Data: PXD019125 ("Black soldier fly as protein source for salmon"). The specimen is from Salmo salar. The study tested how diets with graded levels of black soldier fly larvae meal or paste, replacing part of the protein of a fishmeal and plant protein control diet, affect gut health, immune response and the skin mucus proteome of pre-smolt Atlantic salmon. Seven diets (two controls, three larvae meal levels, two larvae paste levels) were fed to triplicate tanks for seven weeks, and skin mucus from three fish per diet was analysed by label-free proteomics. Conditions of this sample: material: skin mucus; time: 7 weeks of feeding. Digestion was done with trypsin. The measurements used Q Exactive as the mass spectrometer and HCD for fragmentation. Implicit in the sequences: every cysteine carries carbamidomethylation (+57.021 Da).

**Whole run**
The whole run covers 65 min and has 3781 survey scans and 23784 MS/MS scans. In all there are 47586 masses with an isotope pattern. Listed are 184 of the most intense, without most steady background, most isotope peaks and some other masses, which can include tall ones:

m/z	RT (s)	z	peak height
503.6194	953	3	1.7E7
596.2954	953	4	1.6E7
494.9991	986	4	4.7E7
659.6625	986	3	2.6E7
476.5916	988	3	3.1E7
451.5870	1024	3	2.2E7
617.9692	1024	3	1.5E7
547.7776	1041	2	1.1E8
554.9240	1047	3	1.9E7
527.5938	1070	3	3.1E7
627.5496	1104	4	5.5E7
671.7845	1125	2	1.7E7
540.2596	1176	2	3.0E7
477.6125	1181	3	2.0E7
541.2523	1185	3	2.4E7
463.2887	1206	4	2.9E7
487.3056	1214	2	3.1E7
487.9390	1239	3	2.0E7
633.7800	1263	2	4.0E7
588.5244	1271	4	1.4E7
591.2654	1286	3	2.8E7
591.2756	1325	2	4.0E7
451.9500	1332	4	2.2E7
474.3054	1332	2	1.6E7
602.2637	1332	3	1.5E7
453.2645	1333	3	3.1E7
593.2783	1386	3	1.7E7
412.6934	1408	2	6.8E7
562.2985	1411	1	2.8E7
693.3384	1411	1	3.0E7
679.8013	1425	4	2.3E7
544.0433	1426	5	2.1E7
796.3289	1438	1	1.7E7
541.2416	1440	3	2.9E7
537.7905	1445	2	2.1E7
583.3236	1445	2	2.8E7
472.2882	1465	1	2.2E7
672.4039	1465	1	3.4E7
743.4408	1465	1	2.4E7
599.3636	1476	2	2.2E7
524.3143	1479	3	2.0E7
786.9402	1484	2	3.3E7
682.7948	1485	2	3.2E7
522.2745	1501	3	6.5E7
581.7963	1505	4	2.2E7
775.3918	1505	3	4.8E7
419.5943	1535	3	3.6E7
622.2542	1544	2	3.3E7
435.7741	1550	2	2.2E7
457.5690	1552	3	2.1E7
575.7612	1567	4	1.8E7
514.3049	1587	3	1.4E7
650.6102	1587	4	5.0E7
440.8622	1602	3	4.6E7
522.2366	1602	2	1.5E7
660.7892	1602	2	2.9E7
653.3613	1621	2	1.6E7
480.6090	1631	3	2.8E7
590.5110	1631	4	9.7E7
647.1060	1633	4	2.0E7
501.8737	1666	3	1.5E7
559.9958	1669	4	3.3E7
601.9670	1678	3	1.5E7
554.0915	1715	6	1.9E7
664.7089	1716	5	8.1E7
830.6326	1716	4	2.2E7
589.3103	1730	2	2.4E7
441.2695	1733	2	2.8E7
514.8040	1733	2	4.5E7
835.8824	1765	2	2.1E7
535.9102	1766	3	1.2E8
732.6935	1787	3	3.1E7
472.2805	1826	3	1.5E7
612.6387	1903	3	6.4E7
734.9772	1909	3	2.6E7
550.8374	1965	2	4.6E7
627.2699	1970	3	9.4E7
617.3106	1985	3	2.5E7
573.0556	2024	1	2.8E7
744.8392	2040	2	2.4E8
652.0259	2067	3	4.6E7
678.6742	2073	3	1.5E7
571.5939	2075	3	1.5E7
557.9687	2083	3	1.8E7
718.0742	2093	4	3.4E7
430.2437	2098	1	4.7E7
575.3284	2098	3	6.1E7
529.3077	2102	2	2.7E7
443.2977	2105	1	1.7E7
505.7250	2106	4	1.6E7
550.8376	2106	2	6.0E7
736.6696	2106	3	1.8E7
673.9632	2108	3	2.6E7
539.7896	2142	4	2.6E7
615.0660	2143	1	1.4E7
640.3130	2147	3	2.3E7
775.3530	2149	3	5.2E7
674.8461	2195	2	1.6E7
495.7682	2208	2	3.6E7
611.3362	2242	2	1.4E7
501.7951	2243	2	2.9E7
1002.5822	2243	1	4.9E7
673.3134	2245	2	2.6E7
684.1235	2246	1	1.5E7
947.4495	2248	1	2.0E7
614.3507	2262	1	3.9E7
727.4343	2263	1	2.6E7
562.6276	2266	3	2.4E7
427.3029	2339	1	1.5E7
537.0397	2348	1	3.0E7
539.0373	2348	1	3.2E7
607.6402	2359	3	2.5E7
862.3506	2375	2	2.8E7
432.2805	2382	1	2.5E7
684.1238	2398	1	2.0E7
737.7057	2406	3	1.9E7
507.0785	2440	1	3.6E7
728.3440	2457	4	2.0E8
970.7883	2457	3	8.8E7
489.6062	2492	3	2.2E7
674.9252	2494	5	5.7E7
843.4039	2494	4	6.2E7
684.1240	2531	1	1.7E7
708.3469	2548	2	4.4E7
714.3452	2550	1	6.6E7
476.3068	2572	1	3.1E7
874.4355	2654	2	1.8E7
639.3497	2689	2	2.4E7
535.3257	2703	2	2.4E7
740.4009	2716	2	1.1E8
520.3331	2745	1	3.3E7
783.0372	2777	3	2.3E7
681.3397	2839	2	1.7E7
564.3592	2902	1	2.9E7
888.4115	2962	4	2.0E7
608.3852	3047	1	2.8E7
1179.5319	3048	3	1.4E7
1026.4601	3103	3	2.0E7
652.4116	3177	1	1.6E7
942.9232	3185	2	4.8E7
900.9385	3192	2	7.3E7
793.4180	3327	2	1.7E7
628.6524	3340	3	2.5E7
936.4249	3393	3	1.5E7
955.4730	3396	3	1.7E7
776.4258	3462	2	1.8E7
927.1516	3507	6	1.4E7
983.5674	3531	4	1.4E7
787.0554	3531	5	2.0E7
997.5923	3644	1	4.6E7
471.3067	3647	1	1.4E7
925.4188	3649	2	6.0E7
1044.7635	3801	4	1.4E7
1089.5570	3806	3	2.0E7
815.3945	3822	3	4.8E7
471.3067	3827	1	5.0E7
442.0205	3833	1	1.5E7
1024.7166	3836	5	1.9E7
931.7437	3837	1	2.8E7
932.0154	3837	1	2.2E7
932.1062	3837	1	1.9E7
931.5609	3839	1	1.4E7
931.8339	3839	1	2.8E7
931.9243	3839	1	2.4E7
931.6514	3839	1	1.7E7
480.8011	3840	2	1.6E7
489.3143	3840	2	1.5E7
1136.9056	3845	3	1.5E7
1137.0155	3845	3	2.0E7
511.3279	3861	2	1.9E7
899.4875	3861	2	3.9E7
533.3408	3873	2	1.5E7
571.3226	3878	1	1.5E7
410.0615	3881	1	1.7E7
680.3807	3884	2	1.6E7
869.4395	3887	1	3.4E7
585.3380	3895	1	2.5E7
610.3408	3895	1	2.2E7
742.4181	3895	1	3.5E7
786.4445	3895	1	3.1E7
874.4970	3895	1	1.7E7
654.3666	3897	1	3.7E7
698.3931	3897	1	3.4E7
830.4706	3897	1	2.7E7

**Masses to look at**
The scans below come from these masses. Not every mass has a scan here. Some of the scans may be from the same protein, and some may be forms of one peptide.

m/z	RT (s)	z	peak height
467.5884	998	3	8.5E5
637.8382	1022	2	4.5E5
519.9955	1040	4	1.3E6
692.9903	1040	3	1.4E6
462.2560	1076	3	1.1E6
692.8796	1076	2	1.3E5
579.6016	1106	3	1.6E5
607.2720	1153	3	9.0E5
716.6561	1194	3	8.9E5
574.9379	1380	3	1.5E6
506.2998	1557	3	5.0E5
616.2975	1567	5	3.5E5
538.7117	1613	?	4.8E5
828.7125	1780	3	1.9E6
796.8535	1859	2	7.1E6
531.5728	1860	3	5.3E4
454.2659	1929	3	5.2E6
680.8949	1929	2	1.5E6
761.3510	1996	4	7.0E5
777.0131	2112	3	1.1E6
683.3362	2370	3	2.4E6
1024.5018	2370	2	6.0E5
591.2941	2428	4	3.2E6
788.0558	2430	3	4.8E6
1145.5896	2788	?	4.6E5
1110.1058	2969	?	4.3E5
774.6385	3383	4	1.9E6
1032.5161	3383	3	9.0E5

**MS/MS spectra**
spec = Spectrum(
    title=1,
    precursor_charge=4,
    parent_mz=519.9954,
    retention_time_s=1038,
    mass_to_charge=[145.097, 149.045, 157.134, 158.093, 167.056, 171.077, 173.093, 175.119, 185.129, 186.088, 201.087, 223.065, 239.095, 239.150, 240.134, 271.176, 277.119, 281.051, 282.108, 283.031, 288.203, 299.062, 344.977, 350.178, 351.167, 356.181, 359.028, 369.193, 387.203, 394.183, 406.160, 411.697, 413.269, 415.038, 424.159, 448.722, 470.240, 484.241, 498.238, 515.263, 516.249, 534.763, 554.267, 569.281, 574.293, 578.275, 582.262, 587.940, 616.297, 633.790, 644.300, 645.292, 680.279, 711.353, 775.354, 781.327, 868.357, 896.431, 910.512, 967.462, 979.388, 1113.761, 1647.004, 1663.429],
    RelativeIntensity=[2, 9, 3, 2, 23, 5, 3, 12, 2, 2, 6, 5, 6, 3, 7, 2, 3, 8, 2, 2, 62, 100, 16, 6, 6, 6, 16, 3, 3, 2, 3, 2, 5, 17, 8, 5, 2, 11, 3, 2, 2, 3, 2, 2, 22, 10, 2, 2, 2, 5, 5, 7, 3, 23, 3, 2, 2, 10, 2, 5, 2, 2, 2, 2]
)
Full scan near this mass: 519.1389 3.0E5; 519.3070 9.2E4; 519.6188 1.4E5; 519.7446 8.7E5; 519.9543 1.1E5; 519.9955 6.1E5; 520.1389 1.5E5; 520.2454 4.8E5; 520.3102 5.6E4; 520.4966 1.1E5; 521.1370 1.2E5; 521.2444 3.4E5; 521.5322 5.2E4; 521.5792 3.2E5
Possible peptides:
1. QKFEEMQSTAGQHGNDLR picked at isotope +1 0.90
Labelled peaks:
- y1, 175.12
- y2, 288.20
- y5, 574.29
- y6, 711.35
- y6++, 356.18
- y8, 896.43
- y8++, 448.72
- y9, 967.46
- y9++, 484.24
- y10++, 534.76
- y11++, 578.28
- y1-NH3, 158.09
- y2-NH3, 271.18
- y7-NH3++, 411.70
- y12-NH3++, 633.79
- b2-H2O, 239.15
- b2-NH3, 240.13
- b3-NH3, 387.20
- b4-H2O, 515.26
- b4-NH3, 516.25
- b5-H2O, 644.30
- b5-NH3, 645.29
- b10-NH3++, 582.26
- int. TA-CO, 145.10
- int. TA, 173.09
- int. GQ, 186.09
- int. FE, 277.12
- int. AGQH, 394.18
- int. FEE, 406.16
- int. HGND, 424.16

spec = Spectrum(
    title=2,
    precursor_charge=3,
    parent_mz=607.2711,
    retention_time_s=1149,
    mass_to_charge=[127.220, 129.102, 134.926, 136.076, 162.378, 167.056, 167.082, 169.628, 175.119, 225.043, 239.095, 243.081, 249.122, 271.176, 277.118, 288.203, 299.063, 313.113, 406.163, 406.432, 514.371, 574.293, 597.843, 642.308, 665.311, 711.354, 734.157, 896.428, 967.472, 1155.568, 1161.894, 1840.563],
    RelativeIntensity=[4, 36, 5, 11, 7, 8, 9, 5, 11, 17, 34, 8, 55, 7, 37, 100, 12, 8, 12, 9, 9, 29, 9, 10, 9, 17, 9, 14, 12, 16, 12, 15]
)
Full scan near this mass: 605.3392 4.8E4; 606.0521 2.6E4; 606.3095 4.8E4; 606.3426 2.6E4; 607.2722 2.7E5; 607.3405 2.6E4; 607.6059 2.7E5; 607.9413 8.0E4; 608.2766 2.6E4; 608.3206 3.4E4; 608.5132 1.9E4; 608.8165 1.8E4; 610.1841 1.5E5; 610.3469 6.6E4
Possible peptides:
1. FEEMQSTAGQHGNDLR 0.99
Labelled peaks:
- y1, 175.12
- y2, 288.20
- y5, 574.29
- y6, 711.35
- y8, 896.43
- y9, 967.47
- y12++, 642.31
- b2, 277.12
- b3, 406.16
- y2-NH3, 271.18
- a2, 249.12

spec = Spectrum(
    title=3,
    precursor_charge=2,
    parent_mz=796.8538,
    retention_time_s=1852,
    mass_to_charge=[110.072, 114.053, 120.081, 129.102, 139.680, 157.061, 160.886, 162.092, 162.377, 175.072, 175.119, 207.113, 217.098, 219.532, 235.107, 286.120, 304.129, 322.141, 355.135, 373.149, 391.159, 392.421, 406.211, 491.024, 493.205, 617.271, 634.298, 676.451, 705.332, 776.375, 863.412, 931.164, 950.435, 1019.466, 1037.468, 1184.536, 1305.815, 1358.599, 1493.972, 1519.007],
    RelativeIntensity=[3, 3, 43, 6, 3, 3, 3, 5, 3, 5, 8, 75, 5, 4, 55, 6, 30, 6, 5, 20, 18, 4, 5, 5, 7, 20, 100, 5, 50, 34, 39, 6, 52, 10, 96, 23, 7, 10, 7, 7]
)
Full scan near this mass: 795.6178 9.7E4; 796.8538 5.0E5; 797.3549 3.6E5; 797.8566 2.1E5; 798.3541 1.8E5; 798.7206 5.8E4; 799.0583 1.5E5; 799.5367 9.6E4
Possible peptides:
1. SFSSFSSSAAPMGSSR 0.99
Labelled peaks:
- y1, 175.12
- y6, 634.30
- y7, 705.33
- y8, 776.38
- y9, 863.41
- y10, 950.44
- y11, 1037.47
- y12, 1184.54
- y14, 1358.60
- b2, 235.11
- b3, 322.14
- y6-NH3, 617.27
- y11-H2O, 1019.47
- b2-H2O, 217.10
- b3-H2O, 304.13
- b4-H2O, 391.16
- a2, 207.11
- int. SS-H2O, 157.06
- int. SS, 175.07
- int. PMG, 286.12
- F immonium, 120.08

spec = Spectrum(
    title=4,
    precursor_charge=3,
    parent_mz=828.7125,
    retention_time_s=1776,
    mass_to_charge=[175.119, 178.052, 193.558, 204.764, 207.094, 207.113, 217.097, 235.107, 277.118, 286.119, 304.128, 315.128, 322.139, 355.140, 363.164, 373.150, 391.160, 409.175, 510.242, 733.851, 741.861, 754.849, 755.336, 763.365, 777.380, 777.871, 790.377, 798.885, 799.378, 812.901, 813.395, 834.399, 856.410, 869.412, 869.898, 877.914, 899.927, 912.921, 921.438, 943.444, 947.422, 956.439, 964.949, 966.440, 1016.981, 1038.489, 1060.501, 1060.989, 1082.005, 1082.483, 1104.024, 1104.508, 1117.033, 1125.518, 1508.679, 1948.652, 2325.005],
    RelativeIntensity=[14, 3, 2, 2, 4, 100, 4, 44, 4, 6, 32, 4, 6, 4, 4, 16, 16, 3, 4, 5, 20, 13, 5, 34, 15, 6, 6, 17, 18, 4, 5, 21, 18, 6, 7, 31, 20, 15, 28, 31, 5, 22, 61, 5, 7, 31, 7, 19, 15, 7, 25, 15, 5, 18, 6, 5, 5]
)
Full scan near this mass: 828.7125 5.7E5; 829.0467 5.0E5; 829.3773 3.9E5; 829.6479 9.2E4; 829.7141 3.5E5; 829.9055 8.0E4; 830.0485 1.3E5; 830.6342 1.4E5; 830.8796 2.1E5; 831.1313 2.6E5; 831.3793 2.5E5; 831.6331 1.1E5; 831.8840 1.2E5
Possible peptides:
1. SFSSFSSSAAPMGSSR(+0.98)MSSSSVRR 0.30
2. SFSSFSSSAAPMGSSRMSSSSVR(+0.98)R 0.10
3. something else 0.60
Labelled peaks (first sequence):
- y1, 175.12
- y14++, 763.37
- y15++, 798.89
- y16++, 834.40
- y17++, 877.91
- y18++, 921.44
- y19++, 964.95
- y20++, 1038.49
- y21++, 1082.01
- y22++, 1125.52
- b2, 235.11
- b3, 322.14
- b4, 409.18
- y14-NH3, 1508.68
- y14-NH3++, 754.85
- y15-NH3++, 790.38
- y17-NH3++, 869.41
- y18-NH3++, 912.92
- y19-NH3++, 956.44
- b2-H2O, 217.10
- b3-H2O, 304.13
- b4-H2O, 391.16
- a2, 207.11

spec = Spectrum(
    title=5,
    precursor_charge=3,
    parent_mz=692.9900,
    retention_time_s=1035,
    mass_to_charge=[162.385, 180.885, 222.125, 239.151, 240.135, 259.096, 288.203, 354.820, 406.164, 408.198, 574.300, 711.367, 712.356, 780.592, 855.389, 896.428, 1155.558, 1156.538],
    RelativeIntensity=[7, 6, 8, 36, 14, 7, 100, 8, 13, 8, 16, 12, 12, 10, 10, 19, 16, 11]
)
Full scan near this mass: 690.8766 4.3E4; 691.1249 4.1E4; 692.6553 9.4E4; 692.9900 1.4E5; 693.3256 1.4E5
Possible peptides:
1. QKFEEMQSTAGQHGNDLR picked at isotope +1 0.90
Labelled peaks:
- y2, 288.20
- y5, 574.30
- y6, 711.37
- y8, 896.43
- y11, 1155.56
- b2-H2O, 239.15
- b2-NH3, 240.14
- int. EE, 259.10
- int. FEE, 406.16

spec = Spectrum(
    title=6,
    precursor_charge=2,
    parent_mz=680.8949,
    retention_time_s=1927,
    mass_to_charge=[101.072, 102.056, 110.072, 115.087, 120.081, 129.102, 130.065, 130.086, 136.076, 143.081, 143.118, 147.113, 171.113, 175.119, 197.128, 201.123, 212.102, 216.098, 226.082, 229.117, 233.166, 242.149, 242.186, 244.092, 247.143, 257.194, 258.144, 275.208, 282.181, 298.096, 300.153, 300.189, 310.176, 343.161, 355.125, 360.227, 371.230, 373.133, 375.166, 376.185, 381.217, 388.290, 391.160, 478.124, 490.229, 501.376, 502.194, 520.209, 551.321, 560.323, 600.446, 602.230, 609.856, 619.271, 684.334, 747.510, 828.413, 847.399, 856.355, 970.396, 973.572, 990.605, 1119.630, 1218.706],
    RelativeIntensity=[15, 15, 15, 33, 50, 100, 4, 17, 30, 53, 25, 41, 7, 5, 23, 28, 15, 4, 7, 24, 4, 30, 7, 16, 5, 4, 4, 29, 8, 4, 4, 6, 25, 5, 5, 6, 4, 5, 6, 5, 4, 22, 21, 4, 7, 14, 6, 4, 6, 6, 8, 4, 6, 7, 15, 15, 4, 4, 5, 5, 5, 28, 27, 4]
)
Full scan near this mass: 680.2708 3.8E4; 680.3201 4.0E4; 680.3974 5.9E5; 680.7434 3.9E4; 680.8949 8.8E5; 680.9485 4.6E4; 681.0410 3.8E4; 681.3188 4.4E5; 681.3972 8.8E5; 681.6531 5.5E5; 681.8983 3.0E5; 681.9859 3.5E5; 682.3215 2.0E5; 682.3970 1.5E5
Possible peptides:
1. AAVENEFVLLKK 0.99
Labelled peaks:
- y1, 147.11
- y2, 275.21
- y3, 388.29
- y4, 501.38
- y5, 600.45
- y6, 747.51
- y8, 990.61
- y9, 1119.63
- y9++, 560.32
- y10, 1218.71
- y10++, 609.86
- b2, 143.08
- b3, 242.15
- y1-H2O, 129.10
- y1-NH3, 130.09
- y2-H2O, 257.19
- y8-NH3, 973.57
- y9-H2O++, 551.32
- a2, 115.09
- int. AV-CO, 143.12
- int. AV, 171.11
- int. VE-CO, 201.12
- int. EN-CO, 216.10
- int. EN-H2O, 226.08
- int. VE, 229.12
- int. LK, 242.19
- int. EN, 244.09
- int. FV, 247.14
- int. AVE, 300.15
- int. VEN, 343.16
- int. ENE-H2O, 355.13
- int. FVL, 360.23
- int. ENE, 373.13
- int. EFV, 376.19
- int. NEF, 391.16
- int. NEFV, 490.23
- E immonium, 102.06
- F immonium, 120.08

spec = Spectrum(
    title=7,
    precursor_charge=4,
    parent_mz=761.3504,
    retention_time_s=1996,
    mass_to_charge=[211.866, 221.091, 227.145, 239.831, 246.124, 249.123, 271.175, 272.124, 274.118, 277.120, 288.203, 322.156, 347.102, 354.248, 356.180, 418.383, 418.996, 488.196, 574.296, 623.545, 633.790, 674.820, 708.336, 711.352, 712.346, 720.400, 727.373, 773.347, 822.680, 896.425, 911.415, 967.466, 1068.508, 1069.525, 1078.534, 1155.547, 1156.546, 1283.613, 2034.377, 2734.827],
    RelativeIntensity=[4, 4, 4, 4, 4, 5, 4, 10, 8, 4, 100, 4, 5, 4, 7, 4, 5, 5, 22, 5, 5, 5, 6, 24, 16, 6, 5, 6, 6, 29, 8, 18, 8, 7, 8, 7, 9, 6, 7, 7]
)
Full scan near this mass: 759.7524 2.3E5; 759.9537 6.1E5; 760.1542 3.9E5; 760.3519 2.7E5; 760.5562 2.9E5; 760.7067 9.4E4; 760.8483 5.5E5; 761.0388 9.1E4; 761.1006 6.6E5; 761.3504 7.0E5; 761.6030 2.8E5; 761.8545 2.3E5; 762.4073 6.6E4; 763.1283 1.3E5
Possible peptides:
1. AEAESWYKQKFEEMQSTAGQHGNDLR picked at isotope +2 0.80
2. AEAESWYKQ(+0.98)KFEEMQSTAGQHGNDLR picked at isotope +1 0.10
Labelled peaks (first sequence):
- y2, 288.20
- y5, 574.30
- y6, 711.35
- y6++, 356.18
- y8, 896.43
- y9, 967.47
- y10, 1068.51
- y11, 1155.55
- y12, 1283.61
- b3, 272.12
- b5, 488.20
- y2-NH3, 271.18
- y12-NH3++, 633.79
- int. SW-CO, 246.12
- int. FE-CO, 249.12
- int. SW, 274.12
- int. FE, 277.12
- y11 13C, 1156.55

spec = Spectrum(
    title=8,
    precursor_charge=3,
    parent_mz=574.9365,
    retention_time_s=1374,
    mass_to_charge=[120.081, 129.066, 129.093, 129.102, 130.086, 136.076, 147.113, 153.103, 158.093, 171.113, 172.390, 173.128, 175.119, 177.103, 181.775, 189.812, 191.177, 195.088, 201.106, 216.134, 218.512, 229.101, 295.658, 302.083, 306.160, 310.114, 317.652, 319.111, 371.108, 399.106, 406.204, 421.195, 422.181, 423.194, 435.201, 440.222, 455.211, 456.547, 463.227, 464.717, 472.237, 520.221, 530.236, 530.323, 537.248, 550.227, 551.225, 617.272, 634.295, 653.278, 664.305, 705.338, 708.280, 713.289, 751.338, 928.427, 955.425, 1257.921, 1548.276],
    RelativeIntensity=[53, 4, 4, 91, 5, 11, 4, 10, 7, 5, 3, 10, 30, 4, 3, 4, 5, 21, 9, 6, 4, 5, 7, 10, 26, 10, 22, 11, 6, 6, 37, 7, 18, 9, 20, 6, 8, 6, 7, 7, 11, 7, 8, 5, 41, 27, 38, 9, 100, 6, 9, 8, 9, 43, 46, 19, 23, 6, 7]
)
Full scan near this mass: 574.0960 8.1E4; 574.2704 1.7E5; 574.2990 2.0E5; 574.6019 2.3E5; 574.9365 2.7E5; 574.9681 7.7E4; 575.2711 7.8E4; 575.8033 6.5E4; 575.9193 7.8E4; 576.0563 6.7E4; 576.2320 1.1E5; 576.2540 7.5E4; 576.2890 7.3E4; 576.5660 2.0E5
Possible peptides:
1. KSFSSFSSSAAPMGSSR picked at isotope +2 0.90
Labelled peaks:
- y1, 175.12
- y4, 406.20
- y5, 537.25
- y6, 634.30
- y6++, 317.65
- y7, 705.34
- b2, 216.13
- y1-NH3, 158.09
- y5-NH3, 520.22
- y6-NH3, 617.27
- b8-NH3++, 421.20
- F immonium, 120.08
Probable co-eluting peptide: HGDLKTDGFSIESCR (3+, m/z 574.60): b2 195.09, b3 310.11, y3 422.18, y4 551.23, y5 664.31, y6 751.34, y8 955.43

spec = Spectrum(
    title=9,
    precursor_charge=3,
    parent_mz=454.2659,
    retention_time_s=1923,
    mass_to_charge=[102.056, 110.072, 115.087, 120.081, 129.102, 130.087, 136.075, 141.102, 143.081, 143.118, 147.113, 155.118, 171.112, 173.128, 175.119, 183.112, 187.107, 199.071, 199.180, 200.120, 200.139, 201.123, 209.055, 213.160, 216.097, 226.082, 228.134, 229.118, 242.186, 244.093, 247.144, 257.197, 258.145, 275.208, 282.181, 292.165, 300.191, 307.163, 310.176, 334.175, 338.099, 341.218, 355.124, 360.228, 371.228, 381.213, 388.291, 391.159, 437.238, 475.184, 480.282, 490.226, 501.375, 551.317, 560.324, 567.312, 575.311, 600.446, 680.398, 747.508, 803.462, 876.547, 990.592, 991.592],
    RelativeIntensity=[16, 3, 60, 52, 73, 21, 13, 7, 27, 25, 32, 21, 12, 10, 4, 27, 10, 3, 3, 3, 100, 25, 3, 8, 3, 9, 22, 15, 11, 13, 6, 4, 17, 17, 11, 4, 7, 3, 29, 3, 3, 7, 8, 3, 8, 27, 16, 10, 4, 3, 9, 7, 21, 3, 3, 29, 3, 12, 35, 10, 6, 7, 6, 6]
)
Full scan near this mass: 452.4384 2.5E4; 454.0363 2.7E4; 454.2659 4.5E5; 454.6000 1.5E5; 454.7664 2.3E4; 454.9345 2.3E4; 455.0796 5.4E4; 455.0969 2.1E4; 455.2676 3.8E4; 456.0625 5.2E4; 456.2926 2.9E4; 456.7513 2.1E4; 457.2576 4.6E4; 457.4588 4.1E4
Same neutral mass as scan 6, in a different charge state and at about the same time. Recurring here: scan 6's y1, y2, y3, y4, y5, y6, y8 and y9++.
Possible peptides:
1. AAVENEFVLLKK 0.99
Labelled peaks:
- y1, 147.11
- y2, 275.21
- y3, 388.29
- y4, 501.38
- y5, 600.45
- y6, 747.51
- y7, 876.55
- y8, 990.59
- y9++, 560.32
- b2, 143.08
- y1-H2O, 129.10
- y1-NH3, 130.09
- y2-H2O, 257.20
- y9-H2O++, 551.32
- a2, 115.09
- int. FVL, 360.23
- int. NEF, 391.16
- int. NEFV, 490.23
- E immonium, 102.06
- F immonium, 120.08
- y8 13C, 991.59

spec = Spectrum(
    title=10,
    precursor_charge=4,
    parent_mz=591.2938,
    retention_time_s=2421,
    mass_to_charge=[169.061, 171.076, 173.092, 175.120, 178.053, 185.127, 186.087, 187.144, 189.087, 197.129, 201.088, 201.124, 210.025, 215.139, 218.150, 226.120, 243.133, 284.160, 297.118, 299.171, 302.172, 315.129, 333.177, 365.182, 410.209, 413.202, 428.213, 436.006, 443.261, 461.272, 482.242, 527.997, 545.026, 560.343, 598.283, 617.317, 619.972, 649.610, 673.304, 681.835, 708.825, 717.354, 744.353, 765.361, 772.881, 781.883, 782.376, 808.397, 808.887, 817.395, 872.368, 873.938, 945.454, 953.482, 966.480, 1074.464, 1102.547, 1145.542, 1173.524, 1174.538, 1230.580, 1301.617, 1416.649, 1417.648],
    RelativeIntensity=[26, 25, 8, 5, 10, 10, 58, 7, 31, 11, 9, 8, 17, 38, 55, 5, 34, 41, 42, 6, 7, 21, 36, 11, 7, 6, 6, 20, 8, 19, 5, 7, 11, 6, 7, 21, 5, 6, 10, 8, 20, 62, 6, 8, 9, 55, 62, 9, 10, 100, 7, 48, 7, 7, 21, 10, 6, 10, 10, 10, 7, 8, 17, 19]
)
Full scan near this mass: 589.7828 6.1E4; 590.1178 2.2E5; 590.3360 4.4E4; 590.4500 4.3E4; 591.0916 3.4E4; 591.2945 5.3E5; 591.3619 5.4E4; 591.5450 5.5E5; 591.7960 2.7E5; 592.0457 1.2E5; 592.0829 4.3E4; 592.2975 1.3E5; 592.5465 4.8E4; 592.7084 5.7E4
Possible peptides:
1. STLEGQIAEAEERGEMAVKDAK 0.99
Labelled peaks:
- y2, 218.15
- y3, 333.18
- y4, 461.27
- y5, 560.34
- y11++, 617.32
- y12++, 681.84
- y13++, 717.35
- y14++, 781.88
- y15++, 817.40
- y16++, 873.94
- y18++, 966.48
- b2, 189.09
- b3, 302.17
- y2-NH3, 201.12
- y4-H2O, 443.26
- y14-H2O++, 772.88
- y15-H2O++, 808.40
- y15-NH3++, 808.89
- b2-H2O, 171.08
- b3-H2O, 284.16
- b4-H2O, 413.20
- b6-H2O, 598.28
- int. AE-CO, 173.09
- int. IA, 185.13
- int. GQ, 186.09
- int. TL-CO, 187.14
- int. TL-H2O, 197.13
- int. AE, 201.09
- int. TL, 215.14
- int. LE, 243.13
- int. EGQ-H2O, 297.12
- int. GQI, 299.17
- int. EGQ, 315.13
- int. LEGQ, 428.21

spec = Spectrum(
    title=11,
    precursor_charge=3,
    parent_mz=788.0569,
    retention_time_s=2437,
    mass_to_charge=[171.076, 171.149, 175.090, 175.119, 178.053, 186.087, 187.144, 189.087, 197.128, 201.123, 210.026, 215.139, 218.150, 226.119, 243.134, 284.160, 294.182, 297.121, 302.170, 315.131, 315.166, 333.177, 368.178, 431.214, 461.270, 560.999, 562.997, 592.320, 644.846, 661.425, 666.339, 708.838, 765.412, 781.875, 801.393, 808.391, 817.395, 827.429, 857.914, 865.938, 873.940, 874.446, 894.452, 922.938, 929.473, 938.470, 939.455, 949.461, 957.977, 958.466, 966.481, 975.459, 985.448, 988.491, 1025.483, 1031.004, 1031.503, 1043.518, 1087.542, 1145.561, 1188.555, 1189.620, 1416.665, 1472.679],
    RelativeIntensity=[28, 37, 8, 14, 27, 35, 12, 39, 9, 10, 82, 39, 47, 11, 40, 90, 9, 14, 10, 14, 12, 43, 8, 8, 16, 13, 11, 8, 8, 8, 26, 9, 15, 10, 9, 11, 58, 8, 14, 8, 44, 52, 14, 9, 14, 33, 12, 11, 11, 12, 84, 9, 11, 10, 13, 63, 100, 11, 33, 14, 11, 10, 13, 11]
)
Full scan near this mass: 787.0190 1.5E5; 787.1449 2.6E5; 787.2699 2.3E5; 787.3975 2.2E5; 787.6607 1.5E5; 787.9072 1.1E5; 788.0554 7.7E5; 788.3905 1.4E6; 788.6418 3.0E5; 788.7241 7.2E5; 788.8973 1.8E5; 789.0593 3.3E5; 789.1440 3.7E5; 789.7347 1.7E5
The same neutral mass as scan 10, in a different charge state and at about the same time. Shared peaks include scan 10's b3, y2, y3, y4, y14++, y15++, y16++ and y18++.
Possible peptides:
1. STLEGQIAEAEERGEMAVKDAK 0.90
Labelled peaks:
- y2, 218.15
- y3, 333.18
- y4, 461.27
- y14++, 781.88
- y15++, 817.40
- y16++, 873.94
- y18++, 966.48
- y19++, 1031.00
- y20++, 1087.54
- b2, 189.09
- b3, 302.17
- b4, 431.21
- y2-NH3, 201.12
- y3-H2O, 315.17
- y8-NH3, 874.45
- y13-NH3, 1416.67
- y13-NH3++, 708.84
- y15-H2O++, 808.39
- y18-NH3++, 957.98
- b2-H2O, 171.08
- b3-H2O, 284.16
- int. GQ, 186.09
- int. TL-CO, 187.14
- int. TL-H2O, 197.13
- int. TL, 215.14
- int. LE, 243.13
- int. EGQ-H2O, 297.12
- int. EGQ, 315.13
- y19++ 13C, 1031.50

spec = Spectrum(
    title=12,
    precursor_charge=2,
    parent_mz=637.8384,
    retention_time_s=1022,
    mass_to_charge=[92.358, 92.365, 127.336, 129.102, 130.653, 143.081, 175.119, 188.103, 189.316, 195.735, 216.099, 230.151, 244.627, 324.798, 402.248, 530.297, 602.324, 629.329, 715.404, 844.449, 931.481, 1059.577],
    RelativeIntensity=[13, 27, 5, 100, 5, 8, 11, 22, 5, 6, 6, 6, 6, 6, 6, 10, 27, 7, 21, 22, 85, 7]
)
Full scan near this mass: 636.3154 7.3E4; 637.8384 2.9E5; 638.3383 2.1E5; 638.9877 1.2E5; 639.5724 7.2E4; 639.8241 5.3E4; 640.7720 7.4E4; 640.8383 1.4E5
Possible peptides:
1. NTKSEIAELNR 0.99
Labelled peaks:
- y1, 175.12
- y3, 402.25
- y5, 602.32
- y6, 715.40
- y7, 844.45
- y8, 931.48
- y9, 1059.58
- y9++, 530.30
- b2, 216.10
- a2, 188.10
- p-NH3++, 629.33
- int. TK, 230.15

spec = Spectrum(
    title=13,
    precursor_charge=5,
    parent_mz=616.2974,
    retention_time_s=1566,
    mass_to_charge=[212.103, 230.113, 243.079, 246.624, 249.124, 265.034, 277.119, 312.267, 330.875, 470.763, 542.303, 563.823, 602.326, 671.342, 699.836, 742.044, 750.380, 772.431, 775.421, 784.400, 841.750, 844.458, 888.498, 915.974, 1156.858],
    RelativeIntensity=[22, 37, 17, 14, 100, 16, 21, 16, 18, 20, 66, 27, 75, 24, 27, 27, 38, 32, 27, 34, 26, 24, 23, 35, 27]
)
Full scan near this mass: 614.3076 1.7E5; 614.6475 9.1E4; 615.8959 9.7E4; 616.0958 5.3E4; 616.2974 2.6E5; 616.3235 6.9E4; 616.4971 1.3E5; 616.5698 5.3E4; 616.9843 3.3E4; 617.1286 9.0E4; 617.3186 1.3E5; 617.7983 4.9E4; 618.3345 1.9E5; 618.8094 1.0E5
Possible peptides:
1. FEEMQSTAGQHGNDLRNTKSEIAELNR picked at isotope +2 0.55
2. FEEMQSTAGQHGN(+0.98)DLRNTKSEIAELNR picked at isotope +1 0.05
3. something else 0.40
Labelled peaks (first sequence):
- y5, 602.33
- y7, 844.46
- y13++, 772.43
- b2, 277.12
- a2, 249.12
- int. TAG-H2O, 212.10
- int. TAG, 230.11

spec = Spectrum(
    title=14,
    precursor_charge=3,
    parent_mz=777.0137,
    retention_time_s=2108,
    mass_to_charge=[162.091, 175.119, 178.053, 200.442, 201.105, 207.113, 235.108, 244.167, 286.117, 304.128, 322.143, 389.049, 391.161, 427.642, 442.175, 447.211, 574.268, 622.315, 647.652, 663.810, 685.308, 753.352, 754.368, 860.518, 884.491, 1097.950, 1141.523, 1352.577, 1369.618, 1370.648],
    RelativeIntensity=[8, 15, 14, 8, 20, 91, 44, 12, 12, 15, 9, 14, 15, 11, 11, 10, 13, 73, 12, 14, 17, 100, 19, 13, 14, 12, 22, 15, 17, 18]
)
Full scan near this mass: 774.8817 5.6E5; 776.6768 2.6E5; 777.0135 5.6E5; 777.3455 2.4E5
Possible peptides:
1. SFSSFSSSAAPMGSSRMSSSSVR picked at isotope +2 0.60
2. something else 0.40
Labelled peaks:
- y1, 175.12
- y6, 622.32
- y7, 753.35
- b2, 235.11
- b3, 322.14
- b3-H2O, 304.13
- b4-H2O, 391.16
- a2, 207.11

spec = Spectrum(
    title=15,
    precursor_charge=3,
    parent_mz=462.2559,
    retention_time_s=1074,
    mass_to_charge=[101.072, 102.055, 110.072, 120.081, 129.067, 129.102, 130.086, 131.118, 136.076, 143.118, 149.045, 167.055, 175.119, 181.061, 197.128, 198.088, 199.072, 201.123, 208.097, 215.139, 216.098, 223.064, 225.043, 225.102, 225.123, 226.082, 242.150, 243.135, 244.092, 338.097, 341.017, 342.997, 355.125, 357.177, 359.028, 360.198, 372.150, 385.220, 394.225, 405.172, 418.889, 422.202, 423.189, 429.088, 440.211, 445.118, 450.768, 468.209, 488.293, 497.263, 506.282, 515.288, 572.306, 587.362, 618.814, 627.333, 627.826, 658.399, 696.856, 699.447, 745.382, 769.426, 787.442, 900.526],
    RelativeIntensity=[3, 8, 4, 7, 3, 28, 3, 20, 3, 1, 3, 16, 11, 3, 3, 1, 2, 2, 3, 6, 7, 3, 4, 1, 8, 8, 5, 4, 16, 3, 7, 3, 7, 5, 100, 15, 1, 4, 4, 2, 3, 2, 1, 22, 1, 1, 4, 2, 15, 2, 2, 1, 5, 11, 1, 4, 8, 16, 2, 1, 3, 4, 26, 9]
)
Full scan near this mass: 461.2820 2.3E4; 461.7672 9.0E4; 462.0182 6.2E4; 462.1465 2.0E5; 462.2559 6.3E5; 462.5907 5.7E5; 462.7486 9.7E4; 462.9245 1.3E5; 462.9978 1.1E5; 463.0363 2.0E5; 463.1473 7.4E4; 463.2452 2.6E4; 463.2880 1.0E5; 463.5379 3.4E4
Possible peptides:
1. LQNEIEAVKGQR 0.99
Labelled peaks:
- y1, 175.12
- y3, 360.20
- y4, 488.29
- y5, 587.36
- y6, 658.40
- y7, 787.44
- y7++, 394.23
- y8, 900.53
- y8++, 450.77
- y9++, 515.29
- y10++, 572.31
- b2, 242.15
- y7-H2O, 769.43
- y7-H2O++, 385.22
- y9-H2O++, 506.28
- y11-H2O++, 627.33
- y11-NH3++, 627.83
- b2-NH3, 225.12
- b4-NH3, 468.21
- int. NEI, 357.18
- int. QNE, 372.15
- Q immonium, 101.07
- E immonium, 102.06

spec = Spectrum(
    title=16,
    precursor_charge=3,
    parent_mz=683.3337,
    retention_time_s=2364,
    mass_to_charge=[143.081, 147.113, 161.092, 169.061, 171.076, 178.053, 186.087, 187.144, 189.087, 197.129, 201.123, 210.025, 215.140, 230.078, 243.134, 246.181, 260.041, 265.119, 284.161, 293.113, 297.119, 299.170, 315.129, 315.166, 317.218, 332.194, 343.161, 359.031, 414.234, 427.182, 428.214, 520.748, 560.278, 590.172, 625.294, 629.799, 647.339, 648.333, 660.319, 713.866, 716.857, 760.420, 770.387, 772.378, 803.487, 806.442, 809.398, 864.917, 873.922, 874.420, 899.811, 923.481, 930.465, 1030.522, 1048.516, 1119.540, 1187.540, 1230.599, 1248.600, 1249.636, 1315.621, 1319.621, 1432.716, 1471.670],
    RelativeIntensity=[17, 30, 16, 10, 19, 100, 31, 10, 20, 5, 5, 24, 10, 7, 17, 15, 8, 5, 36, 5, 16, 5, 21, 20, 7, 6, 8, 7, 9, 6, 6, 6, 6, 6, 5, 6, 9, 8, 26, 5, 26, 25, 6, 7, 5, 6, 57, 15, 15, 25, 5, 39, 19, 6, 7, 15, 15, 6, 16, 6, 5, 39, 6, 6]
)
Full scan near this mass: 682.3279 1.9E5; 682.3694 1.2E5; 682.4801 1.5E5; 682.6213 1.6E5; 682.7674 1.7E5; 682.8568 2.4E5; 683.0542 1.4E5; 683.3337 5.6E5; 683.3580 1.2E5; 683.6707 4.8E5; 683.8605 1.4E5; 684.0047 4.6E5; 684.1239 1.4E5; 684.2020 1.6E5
Against scan 10, this peptide measures about 314.17 Da lighter. Shared peaks include that scan's b2. Shifted by that mass, divided by the ion's charge: scan 10's y5 to 246.18 (y2 here), y13++ to 560.28 (y10++ here), y15++ to 660.32 (y12++ here), y16++ to 716.86 (y13++ here), y18++ to 809.40 (y15++ here).
Possible peptides:
1. STLEGQIAEAEERGEMAVK 0.99
Labelled peaks:
- y1, 147.11
- y2, 246.18
- y3, 317.22
- y9, 1048.52
- y10, 1119.54
- y10++, 560.28
- y11, 1248.60
- y12, 1319.62
- y12++, 660.32
- y13, 1432.72
- y13++, 716.86
- y15++, 809.40
- y16++, 873.92
- y17++, 930.47
- b2, 189.09
- y14-NH3++, 772.38
- y16-H2O++, 864.92
- b2-H2O, 171.08
- b3-H2O, 284.16
- a2, 161.09
- int. GQ, 186.09
- int. TL-CO, 187.14
- int. TL-H2O, 197.13
- int. TL, 215.14
- int. LE, 243.13
- int. EGQ-H2O, 297.12
- int. GQI, 299.17
- int. EGQ, 315.13
- int. LEGQ, 428.21
- y16++ 13C, 874.42

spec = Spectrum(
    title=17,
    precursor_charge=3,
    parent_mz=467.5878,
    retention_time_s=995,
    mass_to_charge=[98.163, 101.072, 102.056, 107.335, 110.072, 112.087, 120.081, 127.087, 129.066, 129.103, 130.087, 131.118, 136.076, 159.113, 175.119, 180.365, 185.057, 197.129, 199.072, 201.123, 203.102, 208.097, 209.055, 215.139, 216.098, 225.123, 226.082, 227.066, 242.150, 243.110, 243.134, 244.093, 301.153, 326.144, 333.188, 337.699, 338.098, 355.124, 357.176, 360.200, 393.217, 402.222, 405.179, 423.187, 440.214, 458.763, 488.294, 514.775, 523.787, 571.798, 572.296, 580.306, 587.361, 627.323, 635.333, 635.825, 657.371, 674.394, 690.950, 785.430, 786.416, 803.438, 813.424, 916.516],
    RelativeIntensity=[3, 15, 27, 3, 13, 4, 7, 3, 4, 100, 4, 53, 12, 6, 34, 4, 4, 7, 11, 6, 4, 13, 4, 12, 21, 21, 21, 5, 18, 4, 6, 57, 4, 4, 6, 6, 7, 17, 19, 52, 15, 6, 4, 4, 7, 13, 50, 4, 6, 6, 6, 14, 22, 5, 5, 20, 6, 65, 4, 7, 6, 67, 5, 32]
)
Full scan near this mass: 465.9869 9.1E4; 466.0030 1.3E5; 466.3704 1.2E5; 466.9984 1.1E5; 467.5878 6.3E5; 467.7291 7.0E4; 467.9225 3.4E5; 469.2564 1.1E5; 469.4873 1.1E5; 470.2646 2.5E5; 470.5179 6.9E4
Possible peptides:
1. LQNEIESVKGQR 0.99
Labelled peaks:
- y1, 175.12
- y3, 360.20
- y4, 488.29
- y5, 587.36
- y6, 674.39
- y6++, 337.70
- y7, 803.44
- y7++, 402.22
- y8, 916.52
- y8++, 458.76
- y10++, 580.31
- b2, 242.15
- y6-NH3, 657.37
- y7-H2O, 785.43
- y7-NH3, 786.42
- y7-H2O++, 393.22
- y9-NH3++, 514.78
- y10-NH3++, 571.80
- y11-H2O++, 635.33
- y11-NH3++, 635.83
- b2-NH3, 225.12
- int. EI-CO, 215.14
- int. NE-CO, 216.10
- int. NE-H2O, 226.08
- int. QN, 243.11
- int. EI, 243.13
- int. NE, 244.09
- int. NEI, 357.18
- Q immonium, 101.07
- E immonium, 102.06
- R-NH3 immonium, 112.09
- y10-NH3++ 13C, 572.30

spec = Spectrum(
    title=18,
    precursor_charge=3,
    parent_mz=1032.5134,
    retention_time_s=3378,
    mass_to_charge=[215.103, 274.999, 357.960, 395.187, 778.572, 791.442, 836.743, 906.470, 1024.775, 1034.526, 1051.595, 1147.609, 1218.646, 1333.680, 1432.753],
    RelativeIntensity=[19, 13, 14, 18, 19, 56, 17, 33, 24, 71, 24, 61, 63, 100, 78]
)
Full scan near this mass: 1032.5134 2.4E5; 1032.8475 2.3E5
Possible peptides:
1. DVDGAYMNKVELEAKVDALQDEINFLR 0.90
Labelled peaks:
- y6, 791.44
- y7, 906.47
- y8, 1034.53
- y9, 1147.61
- y10, 1218.65
- y11, 1333.68
- y12, 1432.75
- b2, 215.10

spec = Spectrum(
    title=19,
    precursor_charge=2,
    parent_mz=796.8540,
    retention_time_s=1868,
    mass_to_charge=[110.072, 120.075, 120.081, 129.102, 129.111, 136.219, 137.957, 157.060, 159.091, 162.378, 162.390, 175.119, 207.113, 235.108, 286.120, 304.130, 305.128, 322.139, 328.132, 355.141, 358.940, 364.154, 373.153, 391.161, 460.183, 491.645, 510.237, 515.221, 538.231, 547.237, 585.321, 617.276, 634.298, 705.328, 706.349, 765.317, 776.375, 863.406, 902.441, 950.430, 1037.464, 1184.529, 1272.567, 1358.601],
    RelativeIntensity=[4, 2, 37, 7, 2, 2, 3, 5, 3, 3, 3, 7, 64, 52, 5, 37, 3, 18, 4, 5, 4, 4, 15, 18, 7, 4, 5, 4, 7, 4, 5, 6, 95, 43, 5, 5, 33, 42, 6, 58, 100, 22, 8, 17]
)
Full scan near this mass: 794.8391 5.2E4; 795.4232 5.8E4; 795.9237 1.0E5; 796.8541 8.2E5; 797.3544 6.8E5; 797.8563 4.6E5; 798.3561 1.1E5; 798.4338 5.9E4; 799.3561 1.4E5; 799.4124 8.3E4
The same precursor as scan 3 and at about the same time. Recurring here: that scan's y6, y7, y8, y9, y10, y11, y12 and y14.
Possible peptides:
1. SFSSFSSSAAPMGSSR 0.99
Labelled peaks:
- y1, 175.12
- y6, 634.30
- y7, 705.33
- y8, 776.38
- y9, 863.41
- y10, 950.43
- y11, 1037.46
- y12, 1184.53
- y14, 1358.60
- b2, 235.11
- b3, 322.14
- y6-NH3, 617.28
- y11-H2O++, 510.24
- b3-H2O, 304.13
- b4-H2O, 391.16
- b5-H2O, 538.23
- a2, 207.11
- int. PMG, 286.12
- int. PMGS, 373.15
- int. PMGSS, 460.18
- F immonium, 120.08

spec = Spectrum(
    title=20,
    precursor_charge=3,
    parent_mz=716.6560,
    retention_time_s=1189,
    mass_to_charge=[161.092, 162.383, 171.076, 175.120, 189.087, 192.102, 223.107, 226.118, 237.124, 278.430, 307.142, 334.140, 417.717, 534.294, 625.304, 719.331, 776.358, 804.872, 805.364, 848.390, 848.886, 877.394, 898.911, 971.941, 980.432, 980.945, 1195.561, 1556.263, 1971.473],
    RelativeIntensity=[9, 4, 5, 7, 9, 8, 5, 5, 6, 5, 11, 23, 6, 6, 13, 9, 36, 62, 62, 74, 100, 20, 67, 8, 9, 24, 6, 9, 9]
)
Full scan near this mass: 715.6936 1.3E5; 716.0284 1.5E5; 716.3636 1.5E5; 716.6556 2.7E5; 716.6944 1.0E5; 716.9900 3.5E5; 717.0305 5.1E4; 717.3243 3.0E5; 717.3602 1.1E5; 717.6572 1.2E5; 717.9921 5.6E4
Possible peptides:
1. TSYTSGGGGMGGSMGGGGGTSIRR 0.90
Labelled peaks:
- y1, 175.12
- y14++, 625.30
- y16++, 719.33
- y18++, 776.36
- y19++, 804.87
- y20++, 848.39
- y21++, 898.91
- y22++, 980.43
- b2, 189.09
- y22-NH3++, 971.94
- b2-H2O, 171.08
- b3-H2O, 334.14
- a2, 161.09
- y20++ 13C, 848.89

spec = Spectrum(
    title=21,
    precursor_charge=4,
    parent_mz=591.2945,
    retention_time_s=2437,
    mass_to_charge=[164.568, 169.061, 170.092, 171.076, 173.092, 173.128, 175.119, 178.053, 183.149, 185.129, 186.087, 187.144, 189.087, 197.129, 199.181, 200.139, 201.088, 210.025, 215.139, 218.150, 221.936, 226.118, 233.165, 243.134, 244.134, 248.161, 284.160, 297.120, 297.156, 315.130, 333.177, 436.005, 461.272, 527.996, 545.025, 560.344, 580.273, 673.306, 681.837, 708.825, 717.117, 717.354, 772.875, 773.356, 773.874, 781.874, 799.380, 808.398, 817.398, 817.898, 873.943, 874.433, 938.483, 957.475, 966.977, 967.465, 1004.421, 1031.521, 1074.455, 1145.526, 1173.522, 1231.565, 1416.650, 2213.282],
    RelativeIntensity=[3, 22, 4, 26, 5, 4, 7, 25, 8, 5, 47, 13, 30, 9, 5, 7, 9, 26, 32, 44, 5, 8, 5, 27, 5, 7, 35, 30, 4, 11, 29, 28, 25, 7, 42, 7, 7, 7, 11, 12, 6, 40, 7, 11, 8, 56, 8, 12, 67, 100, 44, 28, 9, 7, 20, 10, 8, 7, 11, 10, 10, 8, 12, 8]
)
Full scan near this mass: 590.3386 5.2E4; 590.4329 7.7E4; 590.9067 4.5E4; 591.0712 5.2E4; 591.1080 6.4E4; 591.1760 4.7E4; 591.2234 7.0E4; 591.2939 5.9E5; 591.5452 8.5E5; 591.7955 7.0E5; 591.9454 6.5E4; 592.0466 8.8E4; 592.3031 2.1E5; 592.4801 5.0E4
The same neutral mass as scan 11, in a different charge state and at about the same time. Shared peaks include that scan's b2, y2, y3, y4, y14++, y15++ and y16++.
Possible peptides:
1. STLEGQIAEAEERGEMAVKDAK 0.90
Labelled peaks:
- y2, 218.15
- y3, 333.18
- y4, 461.27
- y5, 560.34
- y12++, 681.84
- y13++, 717.35
- y14++, 781.87
- y15++, 817.40
- y16++, 873.94
- b2, 189.09
- y2-H2O, 200.14
- y8-NH3, 874.43
- y14-H2O++, 772.88
- y14-NH3++, 773.36
- y15-H2O++, 808.40
- y18-H2O++, 957.48
- b2-H2O, 171.08
- b3-H2O, 284.16
- int. AE-CO, 173.09
- int. IA, 185.13
- int. GQ, 186.09
- int. TL-CO, 187.14
- int. TL-H2O, 197.13
- int. AE, 201.09
- int. TL, 215.14
- int. LE, 243.13
- int. EGQ-H2O, 297.12
- int. EGQ, 315.13
- y15++ 13C, 817.90

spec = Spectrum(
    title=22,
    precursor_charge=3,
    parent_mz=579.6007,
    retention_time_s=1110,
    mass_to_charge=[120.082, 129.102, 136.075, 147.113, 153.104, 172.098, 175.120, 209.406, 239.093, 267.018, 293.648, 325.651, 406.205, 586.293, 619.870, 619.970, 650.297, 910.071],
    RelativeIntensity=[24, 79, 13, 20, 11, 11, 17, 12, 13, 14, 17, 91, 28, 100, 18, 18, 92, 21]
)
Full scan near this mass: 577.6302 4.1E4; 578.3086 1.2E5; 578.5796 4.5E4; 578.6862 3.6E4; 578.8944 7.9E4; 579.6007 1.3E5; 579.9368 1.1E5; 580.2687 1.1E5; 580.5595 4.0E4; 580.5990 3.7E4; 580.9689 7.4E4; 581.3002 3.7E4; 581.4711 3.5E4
Possible peptides:
1. KSFSSFSSSAAPM(+15.99)GSSR 0.60
2. something else 0.40
Labelled peaks:
- y1, 175.12
- y4, 406.21
- y6, 650.30
- y6++, 325.65
- y6-CH4SO, 586.29
- y6-CH4SO++, 293.65
- F immonium, 120.08

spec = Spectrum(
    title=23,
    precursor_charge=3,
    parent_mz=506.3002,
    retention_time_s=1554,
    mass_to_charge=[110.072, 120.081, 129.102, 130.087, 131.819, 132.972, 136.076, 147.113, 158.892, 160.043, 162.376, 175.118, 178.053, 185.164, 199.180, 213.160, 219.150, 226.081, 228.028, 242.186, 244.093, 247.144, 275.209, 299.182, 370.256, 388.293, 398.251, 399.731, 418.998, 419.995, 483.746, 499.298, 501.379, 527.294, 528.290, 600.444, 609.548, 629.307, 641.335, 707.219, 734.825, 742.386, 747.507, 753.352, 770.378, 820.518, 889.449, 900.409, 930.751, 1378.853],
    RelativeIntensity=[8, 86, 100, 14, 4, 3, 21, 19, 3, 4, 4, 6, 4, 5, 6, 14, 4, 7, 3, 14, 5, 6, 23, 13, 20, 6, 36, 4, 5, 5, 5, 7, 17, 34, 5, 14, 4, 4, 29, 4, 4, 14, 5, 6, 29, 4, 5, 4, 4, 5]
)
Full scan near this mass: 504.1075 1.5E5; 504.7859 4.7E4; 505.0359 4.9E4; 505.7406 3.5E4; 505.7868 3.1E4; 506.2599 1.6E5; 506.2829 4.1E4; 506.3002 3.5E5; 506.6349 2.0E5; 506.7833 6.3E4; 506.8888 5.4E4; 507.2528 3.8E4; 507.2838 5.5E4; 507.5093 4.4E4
Compared with scan 9, the neutral mass is about 156.10 Da heavier. Shared peaks include scan 9's y1, y2, y3, y4, y5 and y6. Moved by the same mass: scan 9's b2 to 299.18 (b3 here).
Possible peptides:
1. RAAVENEFVLLKK 0.99
Labelled peaks:
- y1, 147.11
- y2, 275.21
- y3, 388.29
- y4, 501.38
- y5, 600.44
- y6, 747.51
- b3, 299.18
- b4, 398.25
- b5, 527.29
- b6, 641.34
- b7, 770.38
- y1-H2O, 129.10
- y1-NH3, 130.09
- b7-NH3, 753.35
- a4, 370.26
- a5, 499.30
- a7, 742.39
- int. VL-CO, 185.16
- int. VL, 213.16
- int. FV-CO, 219.15
- int. EN-H2O, 226.08
- int. LK, 242.19
- int. EN, 244.09
- int. FV, 247.14
- F immonium, 120.08

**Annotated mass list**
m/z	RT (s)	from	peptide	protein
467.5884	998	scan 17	LQNEIESVKGQR	a variant or close relative of Keratin, type II cytoskeletal cochleal (A0A1S3MHY1)
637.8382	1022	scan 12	NTKSEIAELNR	a variant or close relative of Keratin, type II cytoskeletal cochleal (A0A1S3MHY1)
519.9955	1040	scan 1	QKFEEMQSTAGQHGNDLR picked at isotope +1	a variant or close relative of Keratin, type II cytoskeletal cochleal (A0A1S3MHY1)
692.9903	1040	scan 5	QKFEEMQSTAGQHGNDLR picked at isotope +1	a variant or close relative of Keratin, type II cytoskeletal cochleal (A0A1S3MHY1)
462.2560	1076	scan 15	LQNEIEAVKGQR	a variant or close relative of Keratin, type II cytoskeletal cochleal (A0A1S3MHY1)
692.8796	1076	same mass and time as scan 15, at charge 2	LQNEIEAVKGQR	a variant or close relative of Keratin, type II cytoskeletal cochleal (A0A1S3MHY1)
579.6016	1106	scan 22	KSFSSFSSSAAPM(+15.99)GSSR (uncertain)	a variant or close relative of Keratin, type II cytoskeletal cochleal (A0A1S3MHY1), if the peptide is right
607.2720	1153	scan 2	FEEMQSTAGQHGNDLR	a variant or close relative of Keratin, type II cytoskeletal cochleal (A0A1S3MHY1)
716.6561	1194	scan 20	TSYTSGGGGMGGSMGGGGGTSIRR	a variant or close relative of Keratin, type II cytoskeletal cochleal (A0A1S3MHY1)
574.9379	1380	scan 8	KSFSSFSSSAAPMGSSR picked at isotope +2	a variant or close relative of Keratin, type II cytoskeletal cochleal (A0A1S3MHY1)
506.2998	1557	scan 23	RAAVENEFVLLKK	a variant or close relative of Keratin, type II cytoskeletal cochleal (A0A1S3MHY1)
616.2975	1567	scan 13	FEEMQSTAGQHGNDLRNTKSEIAELNR picked at isotope +2 (uncertain)	a variant or close relative of Keratin, type II cytoskeletal cochleal (A0A1S3MHY1), if the peptide is right
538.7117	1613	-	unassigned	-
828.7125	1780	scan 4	SFSSFSSSAAPMGSSR(+0.98)MSSSSVRR (only a guess)	a variant or close relative of Keratin, type II cytoskeletal cochleal (A0A1S3MHY1), if the peptide is right
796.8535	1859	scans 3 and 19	SFSSFSSSAAPMGSSR	a variant or close relative of Keratin, type II cytoskeletal cochleal (A0A1S3MHY1)
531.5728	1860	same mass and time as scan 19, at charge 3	SFSSFSSSAAPMGSSR	a variant or close relative of Keratin, type II cytoskeletal cochleal (A0A1S3MHY1)
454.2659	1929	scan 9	AAVENEFVLLKK	a variant or close relative of Keratin, type II cytoskeletal cochleal (A0A1S3MHY1)
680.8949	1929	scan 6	AAVENEFVLLKK	a variant or close relative of Keratin, type II cytoskeletal cochleal (A0A1S3MHY1)
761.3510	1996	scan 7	AEAESWYKQKFEEMQSTAGQHGNDLR picked at isotope +2 (uncertain)	a variant or close relative of Keratin, type II cytoskeletal cochleal (A0A1S3MHY1)
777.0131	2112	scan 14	SFSSFSSSAAPMGSSRMSSSSVR picked at isotope +2 (uncertain)	a variant or close relative of Keratin, type II cytoskeletal cochleal (A0A1S3MHY1), if the peptide is right
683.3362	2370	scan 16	STLEGQIAEAEERGEMAVK	a variant or close relative of Keratin, type II cytoskeletal cochleal (A0A1S3MHY1)
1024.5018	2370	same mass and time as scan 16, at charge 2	STLEGQIAEAEERGEMAVK	a variant or close relative of Keratin, type II cytoskeletal cochleal (A0A1S3MHY1)
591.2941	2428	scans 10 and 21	STLEGQIAEAEERGEMAVKDAK	a variant or close relative of Keratin, type II cytoskeletal cochleal (A0A1S3MHY1)
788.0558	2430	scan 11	STLEGQIAEAEERGEMAVKDAK	a variant or close relative of Keratin, type II cytoskeletal cochleal (A0A1S3MHY1)
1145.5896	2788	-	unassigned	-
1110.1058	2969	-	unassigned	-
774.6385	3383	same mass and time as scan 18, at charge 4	DVDGAYMNKVELEAKVDALQDEINFLR	a variant or close relative of Keratin, type II cytoskeletal cochleal (A0A1S3MHY1)
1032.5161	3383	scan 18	DVDGAYMNKVELEAKVDALQDEINFLR	a variant or close relative of Keratin, type II cytoskeletal cochleal (A0A1S3MHY1)

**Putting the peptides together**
- Scans 1, 2, 3, 5, 6, 7, 8, 9, 10, 11, 12, 15, 16, 17, 18, 19, 20, 21 and 23: 14 peptides of Keratin, type II cytoskeletal cochleal (LOC106572750, A0A1S3MHY1) or of its close relatives. Scans 4, 13, 14 and 22 may belong here too.